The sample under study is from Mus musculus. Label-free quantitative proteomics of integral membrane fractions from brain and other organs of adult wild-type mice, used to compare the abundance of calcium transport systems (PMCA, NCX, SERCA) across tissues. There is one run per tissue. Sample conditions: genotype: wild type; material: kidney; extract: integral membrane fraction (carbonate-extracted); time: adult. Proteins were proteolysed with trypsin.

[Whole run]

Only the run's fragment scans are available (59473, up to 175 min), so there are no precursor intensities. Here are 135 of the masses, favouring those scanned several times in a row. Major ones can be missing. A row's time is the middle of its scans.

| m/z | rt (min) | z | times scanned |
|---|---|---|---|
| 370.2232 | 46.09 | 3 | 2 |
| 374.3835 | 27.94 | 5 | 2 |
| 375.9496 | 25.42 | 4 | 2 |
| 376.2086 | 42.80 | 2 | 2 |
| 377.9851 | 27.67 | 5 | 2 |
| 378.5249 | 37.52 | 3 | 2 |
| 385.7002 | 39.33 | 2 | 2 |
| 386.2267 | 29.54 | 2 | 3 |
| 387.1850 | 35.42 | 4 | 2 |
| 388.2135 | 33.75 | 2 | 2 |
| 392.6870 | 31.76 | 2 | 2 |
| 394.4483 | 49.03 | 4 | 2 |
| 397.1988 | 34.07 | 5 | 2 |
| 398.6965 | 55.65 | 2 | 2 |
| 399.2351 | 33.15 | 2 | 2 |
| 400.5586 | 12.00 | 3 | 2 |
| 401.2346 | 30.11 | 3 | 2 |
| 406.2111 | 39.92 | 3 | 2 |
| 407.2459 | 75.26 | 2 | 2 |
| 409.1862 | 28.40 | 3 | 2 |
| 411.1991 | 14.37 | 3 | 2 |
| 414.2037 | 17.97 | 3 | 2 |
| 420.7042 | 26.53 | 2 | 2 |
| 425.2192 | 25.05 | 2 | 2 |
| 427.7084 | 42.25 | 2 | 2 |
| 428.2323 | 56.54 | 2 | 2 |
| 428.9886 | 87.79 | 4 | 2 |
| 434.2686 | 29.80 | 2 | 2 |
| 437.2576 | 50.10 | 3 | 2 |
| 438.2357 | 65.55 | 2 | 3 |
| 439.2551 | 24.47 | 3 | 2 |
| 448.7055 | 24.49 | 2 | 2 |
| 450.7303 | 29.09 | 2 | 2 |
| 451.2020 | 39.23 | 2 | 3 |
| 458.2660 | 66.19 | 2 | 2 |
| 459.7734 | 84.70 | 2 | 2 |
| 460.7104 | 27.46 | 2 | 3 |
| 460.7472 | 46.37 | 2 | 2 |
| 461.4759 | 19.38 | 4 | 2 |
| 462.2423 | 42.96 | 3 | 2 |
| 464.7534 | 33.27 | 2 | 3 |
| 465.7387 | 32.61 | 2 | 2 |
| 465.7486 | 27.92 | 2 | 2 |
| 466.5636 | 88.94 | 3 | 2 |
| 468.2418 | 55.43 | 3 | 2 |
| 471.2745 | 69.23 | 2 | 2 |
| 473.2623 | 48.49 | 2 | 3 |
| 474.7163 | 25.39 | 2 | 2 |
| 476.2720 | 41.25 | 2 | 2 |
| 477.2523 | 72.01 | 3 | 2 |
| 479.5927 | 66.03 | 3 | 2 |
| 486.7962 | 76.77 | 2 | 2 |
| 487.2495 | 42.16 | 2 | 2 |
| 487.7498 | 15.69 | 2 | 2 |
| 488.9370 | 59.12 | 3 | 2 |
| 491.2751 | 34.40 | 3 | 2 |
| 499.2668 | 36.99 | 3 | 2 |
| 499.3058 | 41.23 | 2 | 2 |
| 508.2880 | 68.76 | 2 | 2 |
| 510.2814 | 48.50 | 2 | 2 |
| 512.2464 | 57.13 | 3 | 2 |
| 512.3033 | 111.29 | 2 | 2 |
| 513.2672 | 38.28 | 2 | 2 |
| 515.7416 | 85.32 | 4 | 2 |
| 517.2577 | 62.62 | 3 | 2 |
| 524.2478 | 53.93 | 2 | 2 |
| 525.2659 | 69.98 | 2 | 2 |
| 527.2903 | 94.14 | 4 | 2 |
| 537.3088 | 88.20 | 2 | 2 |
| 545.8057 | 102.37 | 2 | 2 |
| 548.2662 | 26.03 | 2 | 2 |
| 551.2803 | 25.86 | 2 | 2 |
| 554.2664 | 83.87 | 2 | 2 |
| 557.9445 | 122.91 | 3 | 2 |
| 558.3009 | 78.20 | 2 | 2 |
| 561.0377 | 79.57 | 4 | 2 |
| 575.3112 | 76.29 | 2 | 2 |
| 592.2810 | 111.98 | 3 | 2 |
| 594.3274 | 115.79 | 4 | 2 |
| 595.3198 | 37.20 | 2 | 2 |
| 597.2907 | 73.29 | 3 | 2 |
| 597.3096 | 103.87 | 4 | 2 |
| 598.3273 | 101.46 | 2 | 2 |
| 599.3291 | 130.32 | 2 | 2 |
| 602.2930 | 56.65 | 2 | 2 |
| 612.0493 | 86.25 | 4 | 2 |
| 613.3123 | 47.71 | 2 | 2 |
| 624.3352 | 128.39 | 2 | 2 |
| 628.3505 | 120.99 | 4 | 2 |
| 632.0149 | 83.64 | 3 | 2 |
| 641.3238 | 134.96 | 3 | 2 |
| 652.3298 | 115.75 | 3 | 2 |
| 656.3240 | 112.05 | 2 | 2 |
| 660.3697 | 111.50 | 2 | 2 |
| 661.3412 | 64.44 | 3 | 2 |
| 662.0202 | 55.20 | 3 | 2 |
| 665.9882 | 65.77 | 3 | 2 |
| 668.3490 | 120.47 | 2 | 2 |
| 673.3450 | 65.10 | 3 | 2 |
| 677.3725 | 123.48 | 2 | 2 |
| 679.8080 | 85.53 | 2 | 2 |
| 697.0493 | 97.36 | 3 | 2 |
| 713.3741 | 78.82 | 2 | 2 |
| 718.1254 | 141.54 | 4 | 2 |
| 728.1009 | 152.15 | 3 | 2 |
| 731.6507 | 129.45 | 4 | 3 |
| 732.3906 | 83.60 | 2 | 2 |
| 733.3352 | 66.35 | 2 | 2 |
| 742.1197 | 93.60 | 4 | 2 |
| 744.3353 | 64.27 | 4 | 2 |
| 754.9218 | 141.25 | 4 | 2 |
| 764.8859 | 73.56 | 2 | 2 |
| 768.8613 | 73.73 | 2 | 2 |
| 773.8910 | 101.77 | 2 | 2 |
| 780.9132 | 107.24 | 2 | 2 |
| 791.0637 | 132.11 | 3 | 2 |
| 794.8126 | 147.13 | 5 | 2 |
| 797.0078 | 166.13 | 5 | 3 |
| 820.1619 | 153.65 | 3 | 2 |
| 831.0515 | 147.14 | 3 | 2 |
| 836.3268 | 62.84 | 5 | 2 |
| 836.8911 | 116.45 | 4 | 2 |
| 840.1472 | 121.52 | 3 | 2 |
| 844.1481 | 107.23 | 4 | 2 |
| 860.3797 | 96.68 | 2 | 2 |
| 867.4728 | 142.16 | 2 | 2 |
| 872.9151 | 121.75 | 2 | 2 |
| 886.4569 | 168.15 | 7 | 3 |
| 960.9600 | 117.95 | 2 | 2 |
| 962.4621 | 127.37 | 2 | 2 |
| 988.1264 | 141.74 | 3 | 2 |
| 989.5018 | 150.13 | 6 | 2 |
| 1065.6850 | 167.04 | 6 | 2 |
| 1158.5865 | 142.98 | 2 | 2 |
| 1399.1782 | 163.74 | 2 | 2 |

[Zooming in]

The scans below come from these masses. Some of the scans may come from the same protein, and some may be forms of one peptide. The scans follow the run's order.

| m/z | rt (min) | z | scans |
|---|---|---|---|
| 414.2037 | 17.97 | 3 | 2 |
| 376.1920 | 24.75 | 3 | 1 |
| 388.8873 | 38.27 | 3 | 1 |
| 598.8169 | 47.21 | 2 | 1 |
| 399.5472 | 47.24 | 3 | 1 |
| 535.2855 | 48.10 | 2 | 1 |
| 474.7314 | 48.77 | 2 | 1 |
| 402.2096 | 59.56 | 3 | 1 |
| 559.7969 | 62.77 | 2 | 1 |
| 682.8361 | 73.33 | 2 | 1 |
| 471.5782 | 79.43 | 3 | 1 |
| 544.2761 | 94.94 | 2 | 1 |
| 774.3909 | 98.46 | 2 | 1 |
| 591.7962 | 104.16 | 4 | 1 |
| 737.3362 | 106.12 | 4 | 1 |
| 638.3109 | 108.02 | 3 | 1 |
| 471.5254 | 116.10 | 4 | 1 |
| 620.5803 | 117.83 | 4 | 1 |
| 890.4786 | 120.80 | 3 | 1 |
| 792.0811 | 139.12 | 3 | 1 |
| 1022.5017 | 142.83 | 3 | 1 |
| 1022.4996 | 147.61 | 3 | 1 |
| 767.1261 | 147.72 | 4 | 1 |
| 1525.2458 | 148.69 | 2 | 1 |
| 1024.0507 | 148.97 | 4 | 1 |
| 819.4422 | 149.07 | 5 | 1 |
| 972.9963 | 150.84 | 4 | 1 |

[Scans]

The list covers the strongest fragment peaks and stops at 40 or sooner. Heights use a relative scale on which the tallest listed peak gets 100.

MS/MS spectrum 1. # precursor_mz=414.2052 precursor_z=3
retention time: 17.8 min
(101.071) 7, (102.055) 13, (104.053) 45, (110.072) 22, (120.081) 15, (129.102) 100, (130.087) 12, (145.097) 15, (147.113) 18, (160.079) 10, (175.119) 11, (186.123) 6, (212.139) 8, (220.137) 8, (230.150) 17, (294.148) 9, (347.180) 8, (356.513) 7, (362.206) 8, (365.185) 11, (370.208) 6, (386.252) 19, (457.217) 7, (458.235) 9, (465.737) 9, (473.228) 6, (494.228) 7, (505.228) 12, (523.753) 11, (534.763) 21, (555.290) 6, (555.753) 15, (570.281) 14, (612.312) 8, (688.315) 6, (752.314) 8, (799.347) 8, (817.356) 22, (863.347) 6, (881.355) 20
Candidates, best first:
1) TAGRQDGPGPER, probability 90%
Marked peaks:
- imm Q, 101.071
- imm E, 102.055
- a2, 145.097
- y1, 175.119
- y4, 458.235
- y10²⁺, 534.763
- y5, 555.290
- y11²⁺, 570.281
- y6, 612.312
Another precursor seems to contribute: MTKEEEEAM(+15.99)K/3 at m/z 414.52, with y1 147.113, y2 294.148, y3 365.185, y4 494.228, y6 752.314, y7 881.355

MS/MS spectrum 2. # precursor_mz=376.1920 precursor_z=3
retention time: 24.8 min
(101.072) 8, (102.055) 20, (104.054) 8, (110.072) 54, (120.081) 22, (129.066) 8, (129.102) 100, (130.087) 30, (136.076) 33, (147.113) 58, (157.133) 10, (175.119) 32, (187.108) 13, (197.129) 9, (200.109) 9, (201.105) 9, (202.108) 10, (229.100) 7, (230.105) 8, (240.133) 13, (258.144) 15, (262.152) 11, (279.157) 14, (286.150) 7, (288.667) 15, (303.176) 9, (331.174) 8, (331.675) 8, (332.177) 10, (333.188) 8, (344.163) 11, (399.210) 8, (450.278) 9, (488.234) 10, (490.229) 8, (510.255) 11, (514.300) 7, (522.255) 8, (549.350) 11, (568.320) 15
Candidates, best first:
1) LKEYSETEK, probability 60%
2) other, probability 40%
Marked peaks:
- imm E, 102.055
- y1-H2O, 129.102
- y1-NH3, 130.087
- imm Y, 136.076
- y1, 147.113
- y2-H2O, 258.144
- y4-H2O, 488.234

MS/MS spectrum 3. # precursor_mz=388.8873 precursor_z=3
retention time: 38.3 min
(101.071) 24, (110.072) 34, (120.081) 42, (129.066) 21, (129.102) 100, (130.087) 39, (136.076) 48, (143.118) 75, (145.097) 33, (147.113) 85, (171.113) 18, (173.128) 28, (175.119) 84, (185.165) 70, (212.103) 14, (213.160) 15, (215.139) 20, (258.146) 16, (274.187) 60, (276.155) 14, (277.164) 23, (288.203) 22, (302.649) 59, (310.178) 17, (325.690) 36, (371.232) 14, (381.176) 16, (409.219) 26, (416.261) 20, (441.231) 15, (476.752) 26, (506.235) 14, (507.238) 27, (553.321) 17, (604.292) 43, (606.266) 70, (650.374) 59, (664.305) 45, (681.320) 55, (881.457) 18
Candidates, best first:
1) IVAGSSPHLQR, probability 99%
Marked peaks:
- imm Q, 101.071
- imm H, 110.072
- y1, 175.119
- a2, 185.165
- b2, 213.160
- y4²⁺, 277.164
- y5²⁺, 325.690
- y3, 416.261
- y8²⁺, 441.231
- y9²⁺, 476.752
- y4, 553.321
- y5, 650.374
- y8, 881.457

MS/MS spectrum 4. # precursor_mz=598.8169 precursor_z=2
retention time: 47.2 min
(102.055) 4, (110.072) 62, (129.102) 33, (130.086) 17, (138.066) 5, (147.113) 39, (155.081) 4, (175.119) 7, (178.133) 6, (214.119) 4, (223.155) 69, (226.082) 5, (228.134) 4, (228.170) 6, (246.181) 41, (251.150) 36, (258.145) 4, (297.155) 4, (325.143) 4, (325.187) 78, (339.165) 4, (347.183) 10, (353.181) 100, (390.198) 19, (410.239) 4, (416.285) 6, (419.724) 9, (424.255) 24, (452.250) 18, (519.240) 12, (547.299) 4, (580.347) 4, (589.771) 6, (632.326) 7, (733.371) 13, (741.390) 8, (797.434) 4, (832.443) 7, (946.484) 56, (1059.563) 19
Candidates, best first:
1) HINVTIEGGEK, probability 99%
Marked peaks:
- imm E, 102.055
- imm H, 110.072
- y1-H2O, 129.102
- y1-NH3, 130.086
- y1, 147.113
- internal NV, 214.119
- a2, 223.155
- internal IN, 228.134
- b2, 251.150
- y2-H2O, 258.145
- b3-H2O, 347.183
- y4, 390.198
- y5, 519.240
- b5-H2O, 547.299
- y6, 632.326
- y7, 733.371
- y8, 832.443
- y9, 946.484
- y10, 1059.563

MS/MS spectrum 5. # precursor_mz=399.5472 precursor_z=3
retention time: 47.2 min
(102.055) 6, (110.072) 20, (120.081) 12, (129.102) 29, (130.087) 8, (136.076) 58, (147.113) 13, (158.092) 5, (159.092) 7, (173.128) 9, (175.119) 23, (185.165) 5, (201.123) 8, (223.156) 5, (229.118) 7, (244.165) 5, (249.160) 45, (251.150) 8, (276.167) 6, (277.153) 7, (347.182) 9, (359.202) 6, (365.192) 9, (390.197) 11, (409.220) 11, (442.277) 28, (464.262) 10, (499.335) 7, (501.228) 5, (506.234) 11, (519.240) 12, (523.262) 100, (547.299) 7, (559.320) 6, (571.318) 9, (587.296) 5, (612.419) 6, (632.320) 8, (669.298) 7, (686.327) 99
Same neutral mass as scan 4, at another charge and at about the same time. Shared peaks include scan 4's b2, y1, y4, y5 and y6.
Candidates, best first:
1) HINVTIEGGEK, probability 99%
Marked peaks:
- imm E, 102.055
- imm H, 110.072
- y1-H2O, 129.102
- y1-NH3, 130.087
- y1, 147.113
- a2, 223.156
- b2, 251.150
- b3-H2O, 347.182
- b3, 365.192
- y4, 390.197
- b4, 464.262
- y5-H2O, 501.228
- y5, 519.240
- b5-H2O, 547.299
- y6, 632.320

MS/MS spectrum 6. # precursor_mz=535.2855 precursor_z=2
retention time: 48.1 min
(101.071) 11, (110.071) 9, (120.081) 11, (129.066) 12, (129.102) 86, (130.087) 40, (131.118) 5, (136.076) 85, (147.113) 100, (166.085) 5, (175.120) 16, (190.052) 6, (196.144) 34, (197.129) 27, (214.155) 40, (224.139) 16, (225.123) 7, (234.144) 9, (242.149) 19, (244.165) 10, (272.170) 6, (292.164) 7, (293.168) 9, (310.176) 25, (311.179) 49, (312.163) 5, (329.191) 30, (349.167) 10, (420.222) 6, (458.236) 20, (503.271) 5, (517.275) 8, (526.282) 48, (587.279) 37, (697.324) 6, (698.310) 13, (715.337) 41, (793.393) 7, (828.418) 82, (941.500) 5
Candidates, best first:
1) QILQEEGPR, probability 99%
Marked peaks:
- a1, 101.071
- y1, 175.120
- a2, 214.155
- b2-H2O, 224.139
- b2-NH3, 225.123
- b2, 242.149
- y2, 272.170
- y3-H2O, 311.179
- y3-NH3, 312.163
- y3, 329.191
- y6-H2O²⁺, 349.167
- y4, 458.236
- parent-H2O²⁺, 526.282
- y5, 587.279
- y6-H2O, 697.324
- y6-NH3, 698.310
- y6, 715.337
- y7, 828.418
- y8, 941.500

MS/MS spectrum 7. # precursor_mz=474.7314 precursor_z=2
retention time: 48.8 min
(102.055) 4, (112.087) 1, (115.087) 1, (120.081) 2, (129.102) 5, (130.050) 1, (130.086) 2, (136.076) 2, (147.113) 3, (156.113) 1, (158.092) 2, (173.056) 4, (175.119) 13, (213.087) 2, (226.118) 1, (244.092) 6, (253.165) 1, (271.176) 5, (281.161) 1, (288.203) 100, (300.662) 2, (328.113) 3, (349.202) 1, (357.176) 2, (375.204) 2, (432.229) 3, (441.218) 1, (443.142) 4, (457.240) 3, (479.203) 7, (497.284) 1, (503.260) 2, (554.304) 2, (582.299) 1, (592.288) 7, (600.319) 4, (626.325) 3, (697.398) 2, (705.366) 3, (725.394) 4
Candidates, best first:
1) DGALLGC(+57.02)SR, probability 99%
Marked peaks:
- imm R-NH3, 112.087
- y1-NH3, 158.092
- b2, 173.056
- y1, 175.119
- b3, 244.092
- b4, 357.176
- y4, 479.203
- y5, 592.288
- y6, 705.366
Another precursor seems to contribute: KRPDEVPDDDEPAGPMK/4 at m/z 474.73, with y1 147.113, y3 375.204, y4 432.229, b4 497.284, y6 600.319, b5 626.325, b6 725.394

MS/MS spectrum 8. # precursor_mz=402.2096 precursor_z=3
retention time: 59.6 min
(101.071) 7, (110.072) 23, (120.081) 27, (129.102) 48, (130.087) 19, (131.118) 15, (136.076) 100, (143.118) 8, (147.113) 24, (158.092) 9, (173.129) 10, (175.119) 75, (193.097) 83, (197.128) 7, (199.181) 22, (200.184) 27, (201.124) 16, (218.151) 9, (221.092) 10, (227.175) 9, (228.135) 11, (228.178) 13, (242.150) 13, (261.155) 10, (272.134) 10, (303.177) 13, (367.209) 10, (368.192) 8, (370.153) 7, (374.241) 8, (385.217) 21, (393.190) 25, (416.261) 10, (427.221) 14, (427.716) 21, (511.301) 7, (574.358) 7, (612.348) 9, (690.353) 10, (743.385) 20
Candidates, best first:
1) GYIQMTHLNK, probability 99%
Marked peaks:
- imm Q, 101.071
- imm H, 110.072
- y1-H2O, 129.102
- y1-NH3, 130.087
- imm Y, 136.076
- y1, 147.113
- a2, 193.097
- b2, 221.092
- internal LN, 228.135
- internal IQ, 242.150
- y2, 261.155
- internal MTH, 370.153
- y3, 374.241
- y7-H2O²⁺, 427.221
- y7-NH3²⁺, 427.716
- y4, 511.301
- y5, 612.348
- y6, 743.385

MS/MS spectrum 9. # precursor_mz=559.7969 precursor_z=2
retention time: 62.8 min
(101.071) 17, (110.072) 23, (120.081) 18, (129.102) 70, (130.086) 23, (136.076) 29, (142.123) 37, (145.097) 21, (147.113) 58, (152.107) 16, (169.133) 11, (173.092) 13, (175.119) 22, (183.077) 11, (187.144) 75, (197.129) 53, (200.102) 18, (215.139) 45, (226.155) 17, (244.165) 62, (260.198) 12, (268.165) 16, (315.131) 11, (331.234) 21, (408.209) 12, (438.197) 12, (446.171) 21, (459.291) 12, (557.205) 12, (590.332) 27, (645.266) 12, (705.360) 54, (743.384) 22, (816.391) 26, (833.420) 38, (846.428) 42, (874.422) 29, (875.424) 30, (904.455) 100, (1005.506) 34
Candidates, best first:
1) LTAQDMQAIK, probability 99%
Marked peaks:
- imm Q, 101.071
- y1-H2O, 129.102
- y1-NH3, 130.086
- internal TA-CO, 145.097
- y1, 147.113
- internal TA, 173.092
- a2, 187.144
- b2-H2O, 197.129
- internal AQ, 200.102
- b2, 215.139
- y2, 260.198
- b3-H2O, 268.165
- internal AQD, 315.131
- y3, 331.234
- y7-H2O²⁺, 408.209
- internal AQDM, 446.171
- y4, 459.291
- y5, 590.332
- y6, 705.360
- y7-NH3, 816.391
- y7, 833.420
- y8, 904.455
- y9, 1005.506

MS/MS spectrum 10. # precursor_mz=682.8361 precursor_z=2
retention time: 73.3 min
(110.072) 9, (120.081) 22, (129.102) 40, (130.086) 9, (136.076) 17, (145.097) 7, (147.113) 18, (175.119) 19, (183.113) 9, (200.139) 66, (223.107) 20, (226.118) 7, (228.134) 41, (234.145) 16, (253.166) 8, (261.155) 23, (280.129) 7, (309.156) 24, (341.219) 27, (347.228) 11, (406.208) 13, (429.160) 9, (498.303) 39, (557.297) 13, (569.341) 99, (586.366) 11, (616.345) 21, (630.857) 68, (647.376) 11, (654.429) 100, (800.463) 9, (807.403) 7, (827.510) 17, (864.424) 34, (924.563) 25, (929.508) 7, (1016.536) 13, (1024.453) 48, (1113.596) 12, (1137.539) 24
Candidates, best first:
1) NLLC(+57.02)GC(+57.02)GSGVISK, probability 99%
Marked peaks:
- y1-H2O, 129.102
- y1-NH3, 130.086
- y1, 147.113
- a2, 200.139
- b2, 228.134
- y2, 234.145
- b3, 341.219
- y3, 347.228
- y7, 647.376
- y8, 807.403
- y9, 864.424
- y10, 1024.453
- y11, 1137.539

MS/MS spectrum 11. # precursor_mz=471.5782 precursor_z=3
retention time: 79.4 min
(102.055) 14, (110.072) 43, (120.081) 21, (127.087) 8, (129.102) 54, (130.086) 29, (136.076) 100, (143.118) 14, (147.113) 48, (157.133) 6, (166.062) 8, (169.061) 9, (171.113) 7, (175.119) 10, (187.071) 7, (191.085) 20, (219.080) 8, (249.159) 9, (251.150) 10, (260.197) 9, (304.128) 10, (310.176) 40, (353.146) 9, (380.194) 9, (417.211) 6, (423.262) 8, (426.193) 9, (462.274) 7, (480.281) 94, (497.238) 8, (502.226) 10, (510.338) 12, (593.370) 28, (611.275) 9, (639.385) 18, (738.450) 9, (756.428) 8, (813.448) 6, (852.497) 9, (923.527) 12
Candidates, best first:
1) M(+15.99)ADGVANVEHILK, probability 99%
Marked peaks:
- imm E, 102.055
- imm H, 110.072
- y1-H2O, 129.102
- y1-NH3, 130.086
- y1, 147.113
- a2, 191.085
- b2, 219.080
- y2, 260.197
- internal EHI, 380.194
- y8²⁺, 462.274
- b6-CH4SO, 497.238
- y4, 510.338
- b7-CH4SO, 611.275
- y5, 639.385
- y6, 738.450
- y7, 852.497
- y8, 923.527
Another precursor seems to contribute: EGYLGLYK/2 at m/z 471.75, with b2 187.071, y2 310.176, y3 423.262, y4 480.281, y6 756.428, y7 813.448

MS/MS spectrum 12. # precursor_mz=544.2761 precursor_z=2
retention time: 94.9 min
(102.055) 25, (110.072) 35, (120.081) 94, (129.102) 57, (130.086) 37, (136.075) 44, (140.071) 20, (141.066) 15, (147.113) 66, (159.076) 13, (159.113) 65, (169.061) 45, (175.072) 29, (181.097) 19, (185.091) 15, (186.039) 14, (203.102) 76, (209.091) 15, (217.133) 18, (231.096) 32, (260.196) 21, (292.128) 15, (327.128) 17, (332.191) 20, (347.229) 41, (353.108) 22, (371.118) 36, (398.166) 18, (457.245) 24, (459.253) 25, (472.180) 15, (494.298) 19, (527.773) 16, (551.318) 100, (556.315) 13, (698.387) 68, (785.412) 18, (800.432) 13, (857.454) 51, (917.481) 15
Candidates, best first:
1) TEGPFVFYK, probability 99%
Marked peaks:
- imm E, 102.055
- imm F, 120.081
- y1-H2O, 129.102
- y1-NH3, 130.086
- imm Y, 136.075
- y1, 147.113
- a2, 203.102
- b2, 231.096
- y3, 457.245
- y4, 556.315
- y6, 800.432
- y7, 857.454

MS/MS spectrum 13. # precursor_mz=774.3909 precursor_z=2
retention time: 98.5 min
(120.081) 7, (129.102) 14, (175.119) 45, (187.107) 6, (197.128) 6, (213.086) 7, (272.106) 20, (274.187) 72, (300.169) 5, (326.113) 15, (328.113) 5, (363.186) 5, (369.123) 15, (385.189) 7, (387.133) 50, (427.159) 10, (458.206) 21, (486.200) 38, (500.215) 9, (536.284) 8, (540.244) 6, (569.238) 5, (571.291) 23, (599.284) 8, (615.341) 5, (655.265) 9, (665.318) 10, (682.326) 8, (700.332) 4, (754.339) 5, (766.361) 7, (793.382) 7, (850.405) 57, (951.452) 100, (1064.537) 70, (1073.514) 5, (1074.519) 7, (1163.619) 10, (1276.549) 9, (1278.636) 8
Candidates, best first:
1) VPTPNVSVVDLTC(+47.98)R, probability 40%
2) other, probability 60%
Marked peaks:
- y1, 175.119
- b2, 197.128
- y2, 326.113
- y3, 427.159
- y4, 540.244
- y5, 655.265
- y6, 754.339

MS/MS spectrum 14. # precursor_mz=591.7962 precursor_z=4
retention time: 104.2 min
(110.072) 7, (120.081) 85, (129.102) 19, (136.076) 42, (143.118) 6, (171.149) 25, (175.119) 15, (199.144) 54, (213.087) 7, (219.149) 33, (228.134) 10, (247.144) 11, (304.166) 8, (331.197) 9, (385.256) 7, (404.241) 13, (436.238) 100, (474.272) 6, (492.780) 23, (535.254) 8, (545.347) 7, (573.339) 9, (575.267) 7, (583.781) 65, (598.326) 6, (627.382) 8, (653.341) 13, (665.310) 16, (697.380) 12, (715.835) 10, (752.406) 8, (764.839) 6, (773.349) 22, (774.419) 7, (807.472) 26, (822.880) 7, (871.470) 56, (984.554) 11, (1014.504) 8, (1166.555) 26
Candidates, best first:
1) FVGLGVFVDTYPNEEKQHER, probability 99%
Marked peaks:
- imm H, 110.072
- imm F, 120.081
- imm Y, 136.076
- y1, 175.119
- a2, 219.149
- internal GLG, 228.134
- b2, 247.144
- b3, 304.166
- b5, 474.272
- y8²⁺, 535.254
- a6, 545.347
- b6, 573.339
- y9-NH3²⁺, 575.267
- y9²⁺, 583.781
- y10²⁺, 665.310
- y5, 697.380
- y11²⁺, 715.835
- y12-NH3²⁺, 764.839
- y12²⁺, 773.349
- y13²⁺, 822.880
- y9, 1166.555
Another precursor seems to contribute: VVLPM(+15.99)ELPIR/2 at m/z 591.85, with b2 199.144, y3 385.256, y5 627.382, y6 774.419, y7 871.470, y8 984.554

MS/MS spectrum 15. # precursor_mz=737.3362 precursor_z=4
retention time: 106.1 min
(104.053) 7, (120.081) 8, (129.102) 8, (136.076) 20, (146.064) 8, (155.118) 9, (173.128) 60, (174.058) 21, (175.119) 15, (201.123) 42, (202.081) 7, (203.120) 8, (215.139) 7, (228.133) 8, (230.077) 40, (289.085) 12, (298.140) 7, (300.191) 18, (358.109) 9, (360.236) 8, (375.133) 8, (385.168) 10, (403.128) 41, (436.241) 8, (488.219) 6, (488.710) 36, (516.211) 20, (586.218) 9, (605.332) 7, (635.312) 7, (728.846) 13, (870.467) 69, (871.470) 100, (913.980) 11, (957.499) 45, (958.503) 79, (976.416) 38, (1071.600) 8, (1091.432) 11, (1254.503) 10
Candidates, best first:
1) SLVMPSEHAILDNDGLYDPEC(+57.02)DDKGR, probability 90%
Marked peaks:
- imm M, 104.053
- imm Y, 136.076
- a2, 173.128
- y1, 175.119
- b2, 201.123
- b3, 300.191
- y3, 360.236
- y8²⁺, 488.710
- internal PSEHAI, 635.312
- y8, 976.416
- y9, 1091.432
- y10, 1254.503

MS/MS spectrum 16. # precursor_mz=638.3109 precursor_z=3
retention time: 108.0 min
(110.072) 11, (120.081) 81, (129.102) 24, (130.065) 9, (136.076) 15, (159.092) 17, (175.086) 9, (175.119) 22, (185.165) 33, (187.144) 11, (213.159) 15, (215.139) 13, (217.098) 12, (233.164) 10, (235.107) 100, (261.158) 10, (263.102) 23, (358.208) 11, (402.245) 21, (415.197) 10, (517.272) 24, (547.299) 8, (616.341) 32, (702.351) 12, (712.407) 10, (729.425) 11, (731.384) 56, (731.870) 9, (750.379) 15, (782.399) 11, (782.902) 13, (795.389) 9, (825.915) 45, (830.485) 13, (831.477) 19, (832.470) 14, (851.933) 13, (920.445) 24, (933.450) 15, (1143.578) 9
Candidates, best first:
1) DFSTYRPLSDPSVWSR, probability 99%
Marked peaks:
- imm F, 120.081
- imm Y, 136.076
- imm W, 159.092
- y1, 175.119
- a2, 235.107
- b2, 263.102
- y7-NH3²⁺, 415.197
- y4, 547.299
- y6, 731.384
- y12²⁺, 731.870
- y13²⁺, 782.399
- y13²⁺+i, 782.902
- y14²⁺, 825.915
- y8, 933.450
- y10, 1143.578
Another precursor seems to contribute: FDEDEKGFITIVDVQR/3 at m/z 637.66, with y3 402.245, y4 517.272, y5 616.341, y6 729.425

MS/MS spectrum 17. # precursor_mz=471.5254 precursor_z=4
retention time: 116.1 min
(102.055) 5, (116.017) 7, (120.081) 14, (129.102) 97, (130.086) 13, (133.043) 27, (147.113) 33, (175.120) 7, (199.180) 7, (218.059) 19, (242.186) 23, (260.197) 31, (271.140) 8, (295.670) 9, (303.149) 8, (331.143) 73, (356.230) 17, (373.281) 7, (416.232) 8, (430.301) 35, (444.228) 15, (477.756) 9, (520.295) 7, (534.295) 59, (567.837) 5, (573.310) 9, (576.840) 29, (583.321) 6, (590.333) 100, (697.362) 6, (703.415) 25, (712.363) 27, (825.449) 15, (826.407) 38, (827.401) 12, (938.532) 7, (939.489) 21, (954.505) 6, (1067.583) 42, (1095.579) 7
Candidates, best first:
1) IKNPTRVEEIIC(+57.02)GLIK, probability 99%
Marked peaks:
- imm E, 102.055
- y1-H2O, 129.102
- y1-NH3, 130.086
- imm C(cam), 133.043
- y1, 147.113
- internal C(+57.02)G, 218.059
- b2, 242.186
- y2, 260.197
- y5²⁺, 295.670
- internal IC(+57.02)G, 331.143
- b3, 356.230
- y3, 373.281
- y4, 430.301
- internal IIC(+57.02)G, 444.228
- b9²⁺, 534.295
- y5-NH3, 573.310
- internal PTRVE, 583.321
- y5, 590.333
- y6, 703.415
- internal PTRVEE, 712.363
- b8, 938.532
- b9, 1067.583

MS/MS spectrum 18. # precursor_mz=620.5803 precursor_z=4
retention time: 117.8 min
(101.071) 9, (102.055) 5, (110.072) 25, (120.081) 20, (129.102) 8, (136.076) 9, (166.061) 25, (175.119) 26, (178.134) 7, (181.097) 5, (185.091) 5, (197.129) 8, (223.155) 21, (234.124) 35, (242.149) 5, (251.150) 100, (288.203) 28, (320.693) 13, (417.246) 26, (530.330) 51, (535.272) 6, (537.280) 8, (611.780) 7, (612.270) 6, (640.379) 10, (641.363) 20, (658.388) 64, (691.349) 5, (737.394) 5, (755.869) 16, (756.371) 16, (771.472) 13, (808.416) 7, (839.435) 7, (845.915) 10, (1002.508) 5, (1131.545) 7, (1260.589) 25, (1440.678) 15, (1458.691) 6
Candidates, best first:
1) LHPSFLSAVHYEEPTIQIELR, probability 90%
Marked peaks:
- imm Q, 101.071
- imm E, 102.055
- imm H, 110.072
- imm F, 120.081
- imm Y, 136.076
- y1, 175.119
- internal PS, 185.091
- a2, 223.155
- internal IQ, 242.149
- b2, 251.150
- y2, 288.203
- y5-H2O²⁺, 320.693
- y3, 417.246
- y4, 530.330
- y5-H2O, 640.379
- y5-NH3, 641.363
- y5, 658.388
- b12²⁺, 691.349
- b13²⁺, 755.869
- b13²⁺+i, 756.371
- y6, 771.472
- b15-H2O²⁺, 845.915

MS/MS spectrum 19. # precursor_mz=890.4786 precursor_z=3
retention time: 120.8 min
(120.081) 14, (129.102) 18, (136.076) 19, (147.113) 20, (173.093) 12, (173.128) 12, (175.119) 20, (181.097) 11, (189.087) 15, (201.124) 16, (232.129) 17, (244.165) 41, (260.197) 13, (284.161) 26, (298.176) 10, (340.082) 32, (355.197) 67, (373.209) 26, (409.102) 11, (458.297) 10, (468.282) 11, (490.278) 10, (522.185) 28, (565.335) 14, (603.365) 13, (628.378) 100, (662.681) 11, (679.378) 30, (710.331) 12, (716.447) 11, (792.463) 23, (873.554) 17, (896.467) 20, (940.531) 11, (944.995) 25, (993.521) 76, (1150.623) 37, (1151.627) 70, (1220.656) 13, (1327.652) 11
Candidates, best first:
1) SLTALPTPPPPVHLDYNSDSPLLPK, probability 90%
Marked peaks:
- y1-H2O, 129.102
- imm Y, 136.076
- y1, 147.113
- a2, 173.128
- b2, 201.124
- y2, 244.165
- b3-H2O, 284.161
- internal SPL, 298.176
- b4-H2O, 355.197
- b4, 373.209
- b5-H2O, 468.282
- b6-H2O, 565.335
- y16²⁺, 896.467
- y17²⁺, 944.995
- y18²⁺, 993.521

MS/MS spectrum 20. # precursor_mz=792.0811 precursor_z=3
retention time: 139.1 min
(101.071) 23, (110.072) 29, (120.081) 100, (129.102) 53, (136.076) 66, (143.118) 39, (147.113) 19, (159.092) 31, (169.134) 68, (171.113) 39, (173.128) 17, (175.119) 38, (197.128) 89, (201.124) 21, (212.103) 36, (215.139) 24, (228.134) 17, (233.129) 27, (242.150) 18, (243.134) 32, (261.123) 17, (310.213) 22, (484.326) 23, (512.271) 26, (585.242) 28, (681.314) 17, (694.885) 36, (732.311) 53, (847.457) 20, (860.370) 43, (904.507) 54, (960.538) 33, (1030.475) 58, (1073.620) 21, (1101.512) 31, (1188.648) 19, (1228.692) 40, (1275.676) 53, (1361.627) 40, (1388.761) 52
Candidates, best first:
1) GLTPTVIAIFPYAGLQFSC(+57.02)YR, probability 90%
Marked peaks:
- imm Q, 101.071
- imm F, 120.081
- imm Y, 136.076
- a2, 143.118
- b2, 171.113
- y1, 175.119
- internal AGL, 242.150
- y4, 585.242
- y11²⁺, 681.314
- y5, 732.311
- y6, 860.370
- y8, 1030.475
- y9, 1101.512
- y11, 1361.627

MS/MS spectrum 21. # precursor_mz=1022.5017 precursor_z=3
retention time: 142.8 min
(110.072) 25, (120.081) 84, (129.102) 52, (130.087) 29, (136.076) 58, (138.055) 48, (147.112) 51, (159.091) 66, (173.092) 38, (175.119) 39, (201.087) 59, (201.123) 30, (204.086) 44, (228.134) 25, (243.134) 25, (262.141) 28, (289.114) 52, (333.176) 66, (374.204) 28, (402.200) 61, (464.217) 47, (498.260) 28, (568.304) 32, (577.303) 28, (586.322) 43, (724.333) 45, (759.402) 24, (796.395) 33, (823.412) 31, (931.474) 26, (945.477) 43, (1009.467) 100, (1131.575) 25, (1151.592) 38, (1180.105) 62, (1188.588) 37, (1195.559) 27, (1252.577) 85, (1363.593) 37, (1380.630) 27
Candidates, best first:
1) SSNLLAVETASLEEQLQGWGEVM(+15.99)LMADK, probability 99%
Marked peaks:
- y1-H2O, 129.102
- y1-NH3, 130.087
- y1, 147.112
- imm W, 159.091
- internal TA, 173.092
- internal SL, 201.123
- internal NL, 228.134
- internal LE, 243.134
- y2, 262.141
- b3, 289.114
- y3, 333.176
- a4, 374.204
- b4, 402.200
- y4, 464.217
- b5-NH3, 498.260
- b6-H2O, 568.304
- y5, 577.303
- b6, 586.322
- y6, 724.333
- y7, 823.412
- y9-CH4SO, 945.477
- y9, 1009.467
- y10, 1195.559
- y11, 1252.577
- y12-NH3, 1363.593
- y12, 1380.630

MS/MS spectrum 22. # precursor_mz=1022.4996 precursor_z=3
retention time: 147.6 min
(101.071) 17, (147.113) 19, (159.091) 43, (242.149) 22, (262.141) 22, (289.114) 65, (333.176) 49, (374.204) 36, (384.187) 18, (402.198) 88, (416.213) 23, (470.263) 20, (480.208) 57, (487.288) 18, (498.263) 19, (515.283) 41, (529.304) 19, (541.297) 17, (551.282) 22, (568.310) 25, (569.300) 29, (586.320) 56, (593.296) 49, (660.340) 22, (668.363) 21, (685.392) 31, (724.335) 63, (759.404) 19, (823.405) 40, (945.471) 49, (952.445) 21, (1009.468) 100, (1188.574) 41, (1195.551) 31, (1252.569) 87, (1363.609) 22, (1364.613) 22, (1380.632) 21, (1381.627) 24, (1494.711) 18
Same precursor as scan 21, but 5 min later. A modification may sit on another residue here, which would move the fragments between the two sites. Shared peaks include scan 21's y2, y3, y6, y7, y9, y10, y11 and y12.
Candidates, best first:
1) SSNLLAVETASLEEQLQGWGEVMLM(+15.99)ADK, probability 99%
Marked peaks:
- imm Q, 101.071
- y1, 147.113
- imm W, 159.091
- internal QL, 242.149
- y2, 262.141
- b3, 289.114
- y3, 333.176
- a4, 374.204
- b4-H2O, 384.187
- b4, 402.198
- y4-CH4SO, 416.213
- y4, 480.208
- a5, 487.288
- b5, 515.283
- b6-H2O, 568.310
- b6, 586.320
- y5, 593.296
- y6-CH4SO, 660.340
- b7-NH3, 668.363
- b7, 685.392
- y6, 724.335
- y7-CH4SO, 759.404
- y7, 823.405
- y9-CH4SO, 945.471
- y8, 952.445
- y9, 1009.468
- y11-CH4SO, 1188.574
- y10, 1195.551
- y11, 1252.569
- y12-NH3, 1363.609
- y12-NH3+i, 1364.613
- y12, 1380.632
- y12+i, 1381.627

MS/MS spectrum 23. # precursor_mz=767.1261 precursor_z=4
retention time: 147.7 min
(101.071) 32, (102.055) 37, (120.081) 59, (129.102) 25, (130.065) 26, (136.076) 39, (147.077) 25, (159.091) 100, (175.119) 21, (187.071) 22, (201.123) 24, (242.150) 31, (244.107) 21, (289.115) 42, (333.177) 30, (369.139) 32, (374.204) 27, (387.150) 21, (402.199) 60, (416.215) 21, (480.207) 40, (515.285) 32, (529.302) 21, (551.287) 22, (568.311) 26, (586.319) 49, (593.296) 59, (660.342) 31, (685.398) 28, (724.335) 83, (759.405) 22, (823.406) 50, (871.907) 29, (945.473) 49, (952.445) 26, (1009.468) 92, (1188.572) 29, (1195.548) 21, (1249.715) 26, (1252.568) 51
The same neutral mass as scan 22, in a different charge state and at about the same time. Recurring here: that scan's y4, y5, y6, y7, y8, y9, y10 and y11.
Candidates, best first:
1) SSNLLAVETASLEEQLQGWGEVMLM(+15.99)ADK, probability 99%
Marked peaks:
- imm Q, 101.071
- imm E, 102.055
- y1-H2O, 129.102
- a2, 147.077
- imm W, 159.091
- internal GE, 187.071
- internal SL, 201.123
- internal QL, 242.150
- internal GW, 244.107
- b3, 289.115
- y3, 333.177
- internal EEQ-H2O, 369.139
- a4, 374.204
- internal EEQ, 387.150
- b4, 402.199
- y4-CH4SO, 416.215
- y4, 480.207
- b5, 515.285
- b6-H2O, 568.311
- b6, 586.319
- y5, 593.296
- y6-CH4SO, 660.342
- y6, 724.335
- y7-CH4SO, 759.405
- y7, 823.406
- y9-CH4SO, 945.473
- y8, 952.445
- y9, 1009.468
- y11-CH4SO, 1188.572
- y10, 1195.548
- y11, 1252.568

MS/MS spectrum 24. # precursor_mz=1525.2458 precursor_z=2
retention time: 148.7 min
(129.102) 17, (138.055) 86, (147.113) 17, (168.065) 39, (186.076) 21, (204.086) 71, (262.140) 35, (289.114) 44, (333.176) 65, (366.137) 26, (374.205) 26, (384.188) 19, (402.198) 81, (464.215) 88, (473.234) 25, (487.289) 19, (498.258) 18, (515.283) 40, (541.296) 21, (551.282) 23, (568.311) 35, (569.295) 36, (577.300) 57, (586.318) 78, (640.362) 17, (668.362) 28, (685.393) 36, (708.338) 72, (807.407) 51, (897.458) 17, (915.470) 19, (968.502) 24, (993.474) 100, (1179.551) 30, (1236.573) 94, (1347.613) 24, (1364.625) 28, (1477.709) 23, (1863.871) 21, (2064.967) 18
Relative to scan 23, this peptide measures about 16.00 Da lighter. The peaks in common include that scan's b3, b4, b5, b6 and y3. Shifted by that mass: that scan's y4 to 464.215, y5 to 577.300, y6 to 708.338, y7 to 807.407, y9 to 993.474.
Candidates, best first:
1) SSNLLAVETASLEEQLQGWGEVMLMADK, probability 99%
Marked peaks:
- y1-H2O, 129.102
- y1, 147.113
- y2, 262.140
- b3, 289.114
- y3, 333.176
- a4, 374.205
- b4-H2O, 384.188
- b4, 402.198
- y4, 464.215
- a5, 487.289
- b5-NH3, 498.258
- b5, 515.283
- b6-H2O, 568.311
- b6-NH3, 569.295
- y5, 577.300
- b6, 586.318
- b7-NH3, 668.362
- b7, 685.393
- y6, 708.338
- y7, 807.407
- b9-H2O, 897.458
- b9, 915.470
- b10-H2O, 968.502
- y9, 993.474
- y10, 1179.551
- y11, 1236.573
- y12-NH3, 1347.613
- y12, 1364.625
- y13, 1477.709
- y16, 1863.871

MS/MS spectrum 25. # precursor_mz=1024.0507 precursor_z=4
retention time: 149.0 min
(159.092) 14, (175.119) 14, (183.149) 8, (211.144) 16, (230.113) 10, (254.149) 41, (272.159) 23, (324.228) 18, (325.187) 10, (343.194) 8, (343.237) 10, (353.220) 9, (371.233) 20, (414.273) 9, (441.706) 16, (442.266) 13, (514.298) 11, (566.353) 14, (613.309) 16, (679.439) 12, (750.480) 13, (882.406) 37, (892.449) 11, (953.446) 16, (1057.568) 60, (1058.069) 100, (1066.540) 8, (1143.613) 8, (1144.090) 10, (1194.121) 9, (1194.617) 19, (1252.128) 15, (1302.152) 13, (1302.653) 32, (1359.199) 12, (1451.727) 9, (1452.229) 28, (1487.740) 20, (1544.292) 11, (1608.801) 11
Candidates, best first:
1) ASLVAPLLLELAGEITDTGDPIVRPLWWIAPGDETAHR, probability 90%
Marked peaks:
- imm W, 159.092
- y1, 175.119
- internal PL-CO, 183.149
- internal PL, 211.144
- b3-H2O, 254.149
- b3, 272.159
- internal PLL, 324.228
- a4, 343.237
- b4-H2O, 353.220
- b4, 371.233
- a5, 414.273
- y8²⁺, 441.706
- b5, 442.266
- internal PLLLE, 566.353
- y5, 613.309
- internal PLLLEL, 679.439
- y8, 882.406
- y9, 953.446
- y18²⁺, 1057.568
- y18²⁺+i, 1058.069
- y10, 1066.540
- y21²⁺, 1194.121
- y21²⁺+i, 1194.617
- y23²⁺, 1302.152
- y23²⁺+i, 1302.653
- y26²⁺, 1451.727
- y26²⁺+i, 1452.229

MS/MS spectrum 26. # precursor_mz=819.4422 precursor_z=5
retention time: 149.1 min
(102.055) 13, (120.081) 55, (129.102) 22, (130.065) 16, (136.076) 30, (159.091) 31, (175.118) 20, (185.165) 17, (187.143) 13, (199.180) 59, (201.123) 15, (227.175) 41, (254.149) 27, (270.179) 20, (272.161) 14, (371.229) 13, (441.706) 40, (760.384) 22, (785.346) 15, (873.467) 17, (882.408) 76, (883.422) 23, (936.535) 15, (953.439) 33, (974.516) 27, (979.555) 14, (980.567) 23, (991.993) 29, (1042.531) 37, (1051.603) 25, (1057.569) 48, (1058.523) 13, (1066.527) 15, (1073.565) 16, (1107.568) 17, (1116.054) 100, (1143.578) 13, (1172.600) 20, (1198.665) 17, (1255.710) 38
The same neutral mass as scan 25, in a different charge state and at about the same time. The peaks in common include that scan's b3, b4, y1, y8, y8²⁺, y9, y10 and y18²⁺.
Candidates, best first:
1) ASLVAPLLLELAGEITDTGDPIVRPLWWIAPGDETAHR, probability 60%
2) other, probability 40%
Marked peaks:
- imm E, 102.055
- imm W, 159.091
- y1, 175.118
- b3-H2O, 254.149
- b3, 272.161
- b4, 371.229
- y8²⁺, 441.706
- y7, 785.346
- y8, 882.408
- y9, 953.439
- y18²⁺, 1057.569
- y10, 1066.527
- y20²⁺, 1143.578

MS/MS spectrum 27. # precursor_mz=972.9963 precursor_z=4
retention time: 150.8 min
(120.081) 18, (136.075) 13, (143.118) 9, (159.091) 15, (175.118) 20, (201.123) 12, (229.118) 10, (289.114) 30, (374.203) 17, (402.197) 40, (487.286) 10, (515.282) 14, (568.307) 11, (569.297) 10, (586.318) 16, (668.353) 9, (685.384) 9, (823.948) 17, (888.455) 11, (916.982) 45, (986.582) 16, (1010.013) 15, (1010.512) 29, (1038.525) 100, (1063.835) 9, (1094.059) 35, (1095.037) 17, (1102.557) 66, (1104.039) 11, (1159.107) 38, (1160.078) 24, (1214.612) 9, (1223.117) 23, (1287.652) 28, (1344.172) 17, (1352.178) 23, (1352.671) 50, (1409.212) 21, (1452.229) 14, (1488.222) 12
Against scan 24, the neutral mass is about 839.48 Da heavier. Recurring here: scan 24's b3, b4, b5, b6 and b7. Shifted by that mass: that scan's y1 to 986.582 (y7 here).
Candidates, best first:
1) SSNLLAVETASLEEQLQGWGEVMLMADKVLRWER, probability 99%
Marked peaks:
- imm W, 159.091
- y1, 175.118
- internal SL, 201.123
- internal VE, 229.118
- b3, 289.114
- a4, 374.203
- b4, 402.197
- a5, 487.286
- b5, 515.282
- b6-H2O, 568.307
- b6-NH3, 569.297
- b6, 586.318
- b7-NH3, 668.353
- b7, 685.384
- y13²⁺, 823.948
- y14²⁺, 888.455
- y15²⁺, 916.982
- y7, 986.582
- y16²⁺, 1010.013
- y16²⁺+i, 1010.512
- y17²⁺, 1038.525
- y18-NH3²⁺, 1094.059
- y18²⁺, 1102.557
- y19²⁺, 1159.107
- y20-NH3²⁺, 1214.612
- y20²⁺, 1223.117
- y21²⁺, 1287.652
- y22²⁺, 1352.178
- y22²⁺+i, 1352.671
- y24²⁺, 1452.229

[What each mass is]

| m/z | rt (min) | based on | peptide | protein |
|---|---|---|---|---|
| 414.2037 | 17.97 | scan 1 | TAGRQDGPGPER | Myorg |
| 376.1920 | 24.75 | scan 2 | LKEYSETEK (uncertain) | Abcc1, if the peptide is right |
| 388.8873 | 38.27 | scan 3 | IVAGSSPHLQR | Pex12 |
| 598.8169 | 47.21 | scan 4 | HINVTIEGGEK | Abcc1 |
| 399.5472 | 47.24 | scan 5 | HINVTIEGGEK | Abcc1 |
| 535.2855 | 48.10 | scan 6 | QILQEEGPR | Slc25a19 |
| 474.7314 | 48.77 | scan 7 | DGALLGC(+57.02)SR | Myorg |
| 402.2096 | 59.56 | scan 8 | GYIQMTHLNK | Abcc1 |
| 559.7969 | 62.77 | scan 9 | LTAQDMQAIK | Pex12 |
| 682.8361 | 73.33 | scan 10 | NLLC(+57.02)GC(+57.02)GSGVISK | Slc25a19 |
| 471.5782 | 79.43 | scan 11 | M(+15.99)ADGVANVEHILK | Nt5c3a |
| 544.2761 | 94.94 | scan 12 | TEGPFVFYK | Slc25a19 |
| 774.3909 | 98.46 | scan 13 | VPTPNVSVVDLTC(+47.98)R (only a guess) | Gapdh (or a close relative), if the peptide is right |
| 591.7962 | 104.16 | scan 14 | FVGLGVFVDTYPNEEKQHER | Lman2l |
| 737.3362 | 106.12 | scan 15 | SLVMPSEHAILDNDGLYDPEC(+57.02)DDKGR | Tacstd2 |
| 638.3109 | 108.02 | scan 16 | DFSTYRPLSDPSVWSR | Myorg |
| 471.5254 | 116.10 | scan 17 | IKNPTRVEEIIC(+57.02)GLIK | Nt5c3a |
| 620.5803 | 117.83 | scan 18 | LHPSFLSAVHYEEPTIQIELR | Tacstd2 |
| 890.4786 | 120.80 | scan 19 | SLTALPTPPPPVHLDYNSDSPLLPK | Pex12 |
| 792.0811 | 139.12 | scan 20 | GLTPTVIAIFPYAGLQFSC(+57.02)YR | Slc25a19 |
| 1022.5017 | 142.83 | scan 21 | SSNLLAVETASLEEQLQGWGEVM(+15.99)LMADK | Arl6ip1 |
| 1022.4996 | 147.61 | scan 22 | SSNLLAVETASLEEQLQGWGEVMLM(+15.99)ADK | Arl6ip1 |
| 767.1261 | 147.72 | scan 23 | SSNLLAVETASLEEQLQGWGEVMLM(+15.99)ADK | Arl6ip1 |
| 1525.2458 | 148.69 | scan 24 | SSNLLAVETASLEEQLQGWGEVMLMADK | Arl6ip1 |
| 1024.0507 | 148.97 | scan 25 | ASLVAPLLLELAGEITDTGDPIVRPLWWIAPGDETAHR | Myorg |
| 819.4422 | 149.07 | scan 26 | ASLVAPLLLELAGEITDTGDPIVRPLWWIAPGDETAHR (uncertain) | Myorg, if the peptide is right |
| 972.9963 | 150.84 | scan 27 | SSNLLAVETASLEEQLQGWGEVMLMADKVLRWER | Arl6ip1 |

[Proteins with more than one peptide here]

- Scans 1, 7, 16 and 25: 4 peptides of Myogenesis-regulating glycosidase (Myorg, Q69ZQ1). These scans cover residues 127-135, 472-487, 562-573 and 614-651 of its 716 residues. Scan 26 may belong here too.
- Scans 3, 9 and 19: 3 peptides of Peroxisome assembly protein 12 (Pex12, Q8VC48). These scans cover residues 92-102, 203-212 and 275-299 of its 359 residues.
- Scans 4, 5 and 8: 2 peptides of Multidrug resistance-associated protein 1 (Abcc1, O35379). These scans cover residues 63-72 and 1309-1319 of its 1528 residues. Scan 2 may belong here too.
- Scans 6, 10, 12 and 20: 4 peptides of Mitochondrial thiamine pyrophosphate carrier (Slc25a19, Q9DAM5). These scans cover residues 68-76, 168-197 and 219-231 of its 318 residues.
- Scans 11 and 17: 2 peptides of Cytosolic 5'-nucleotidase 3A (Nt5c3a, Q9D020). These scans cover residues 57-72 and 279-291 of its 331 residues.
- Scans 15 and 18: 2 peptides of Tumor-associated calcium signal transducer 2 (Tacstd2, Q8BGV3). These scans cover residues 82-107 and 180-200 of its 317 residues.
- Scans 21, 22, 23, 24 and 27: 2 peptides of ADP-ribosylation factor-like protein 6-interacting protein 1 (Arl6ip1, Q9JKW0). These scans cover residues 8-41 of its 203 residues.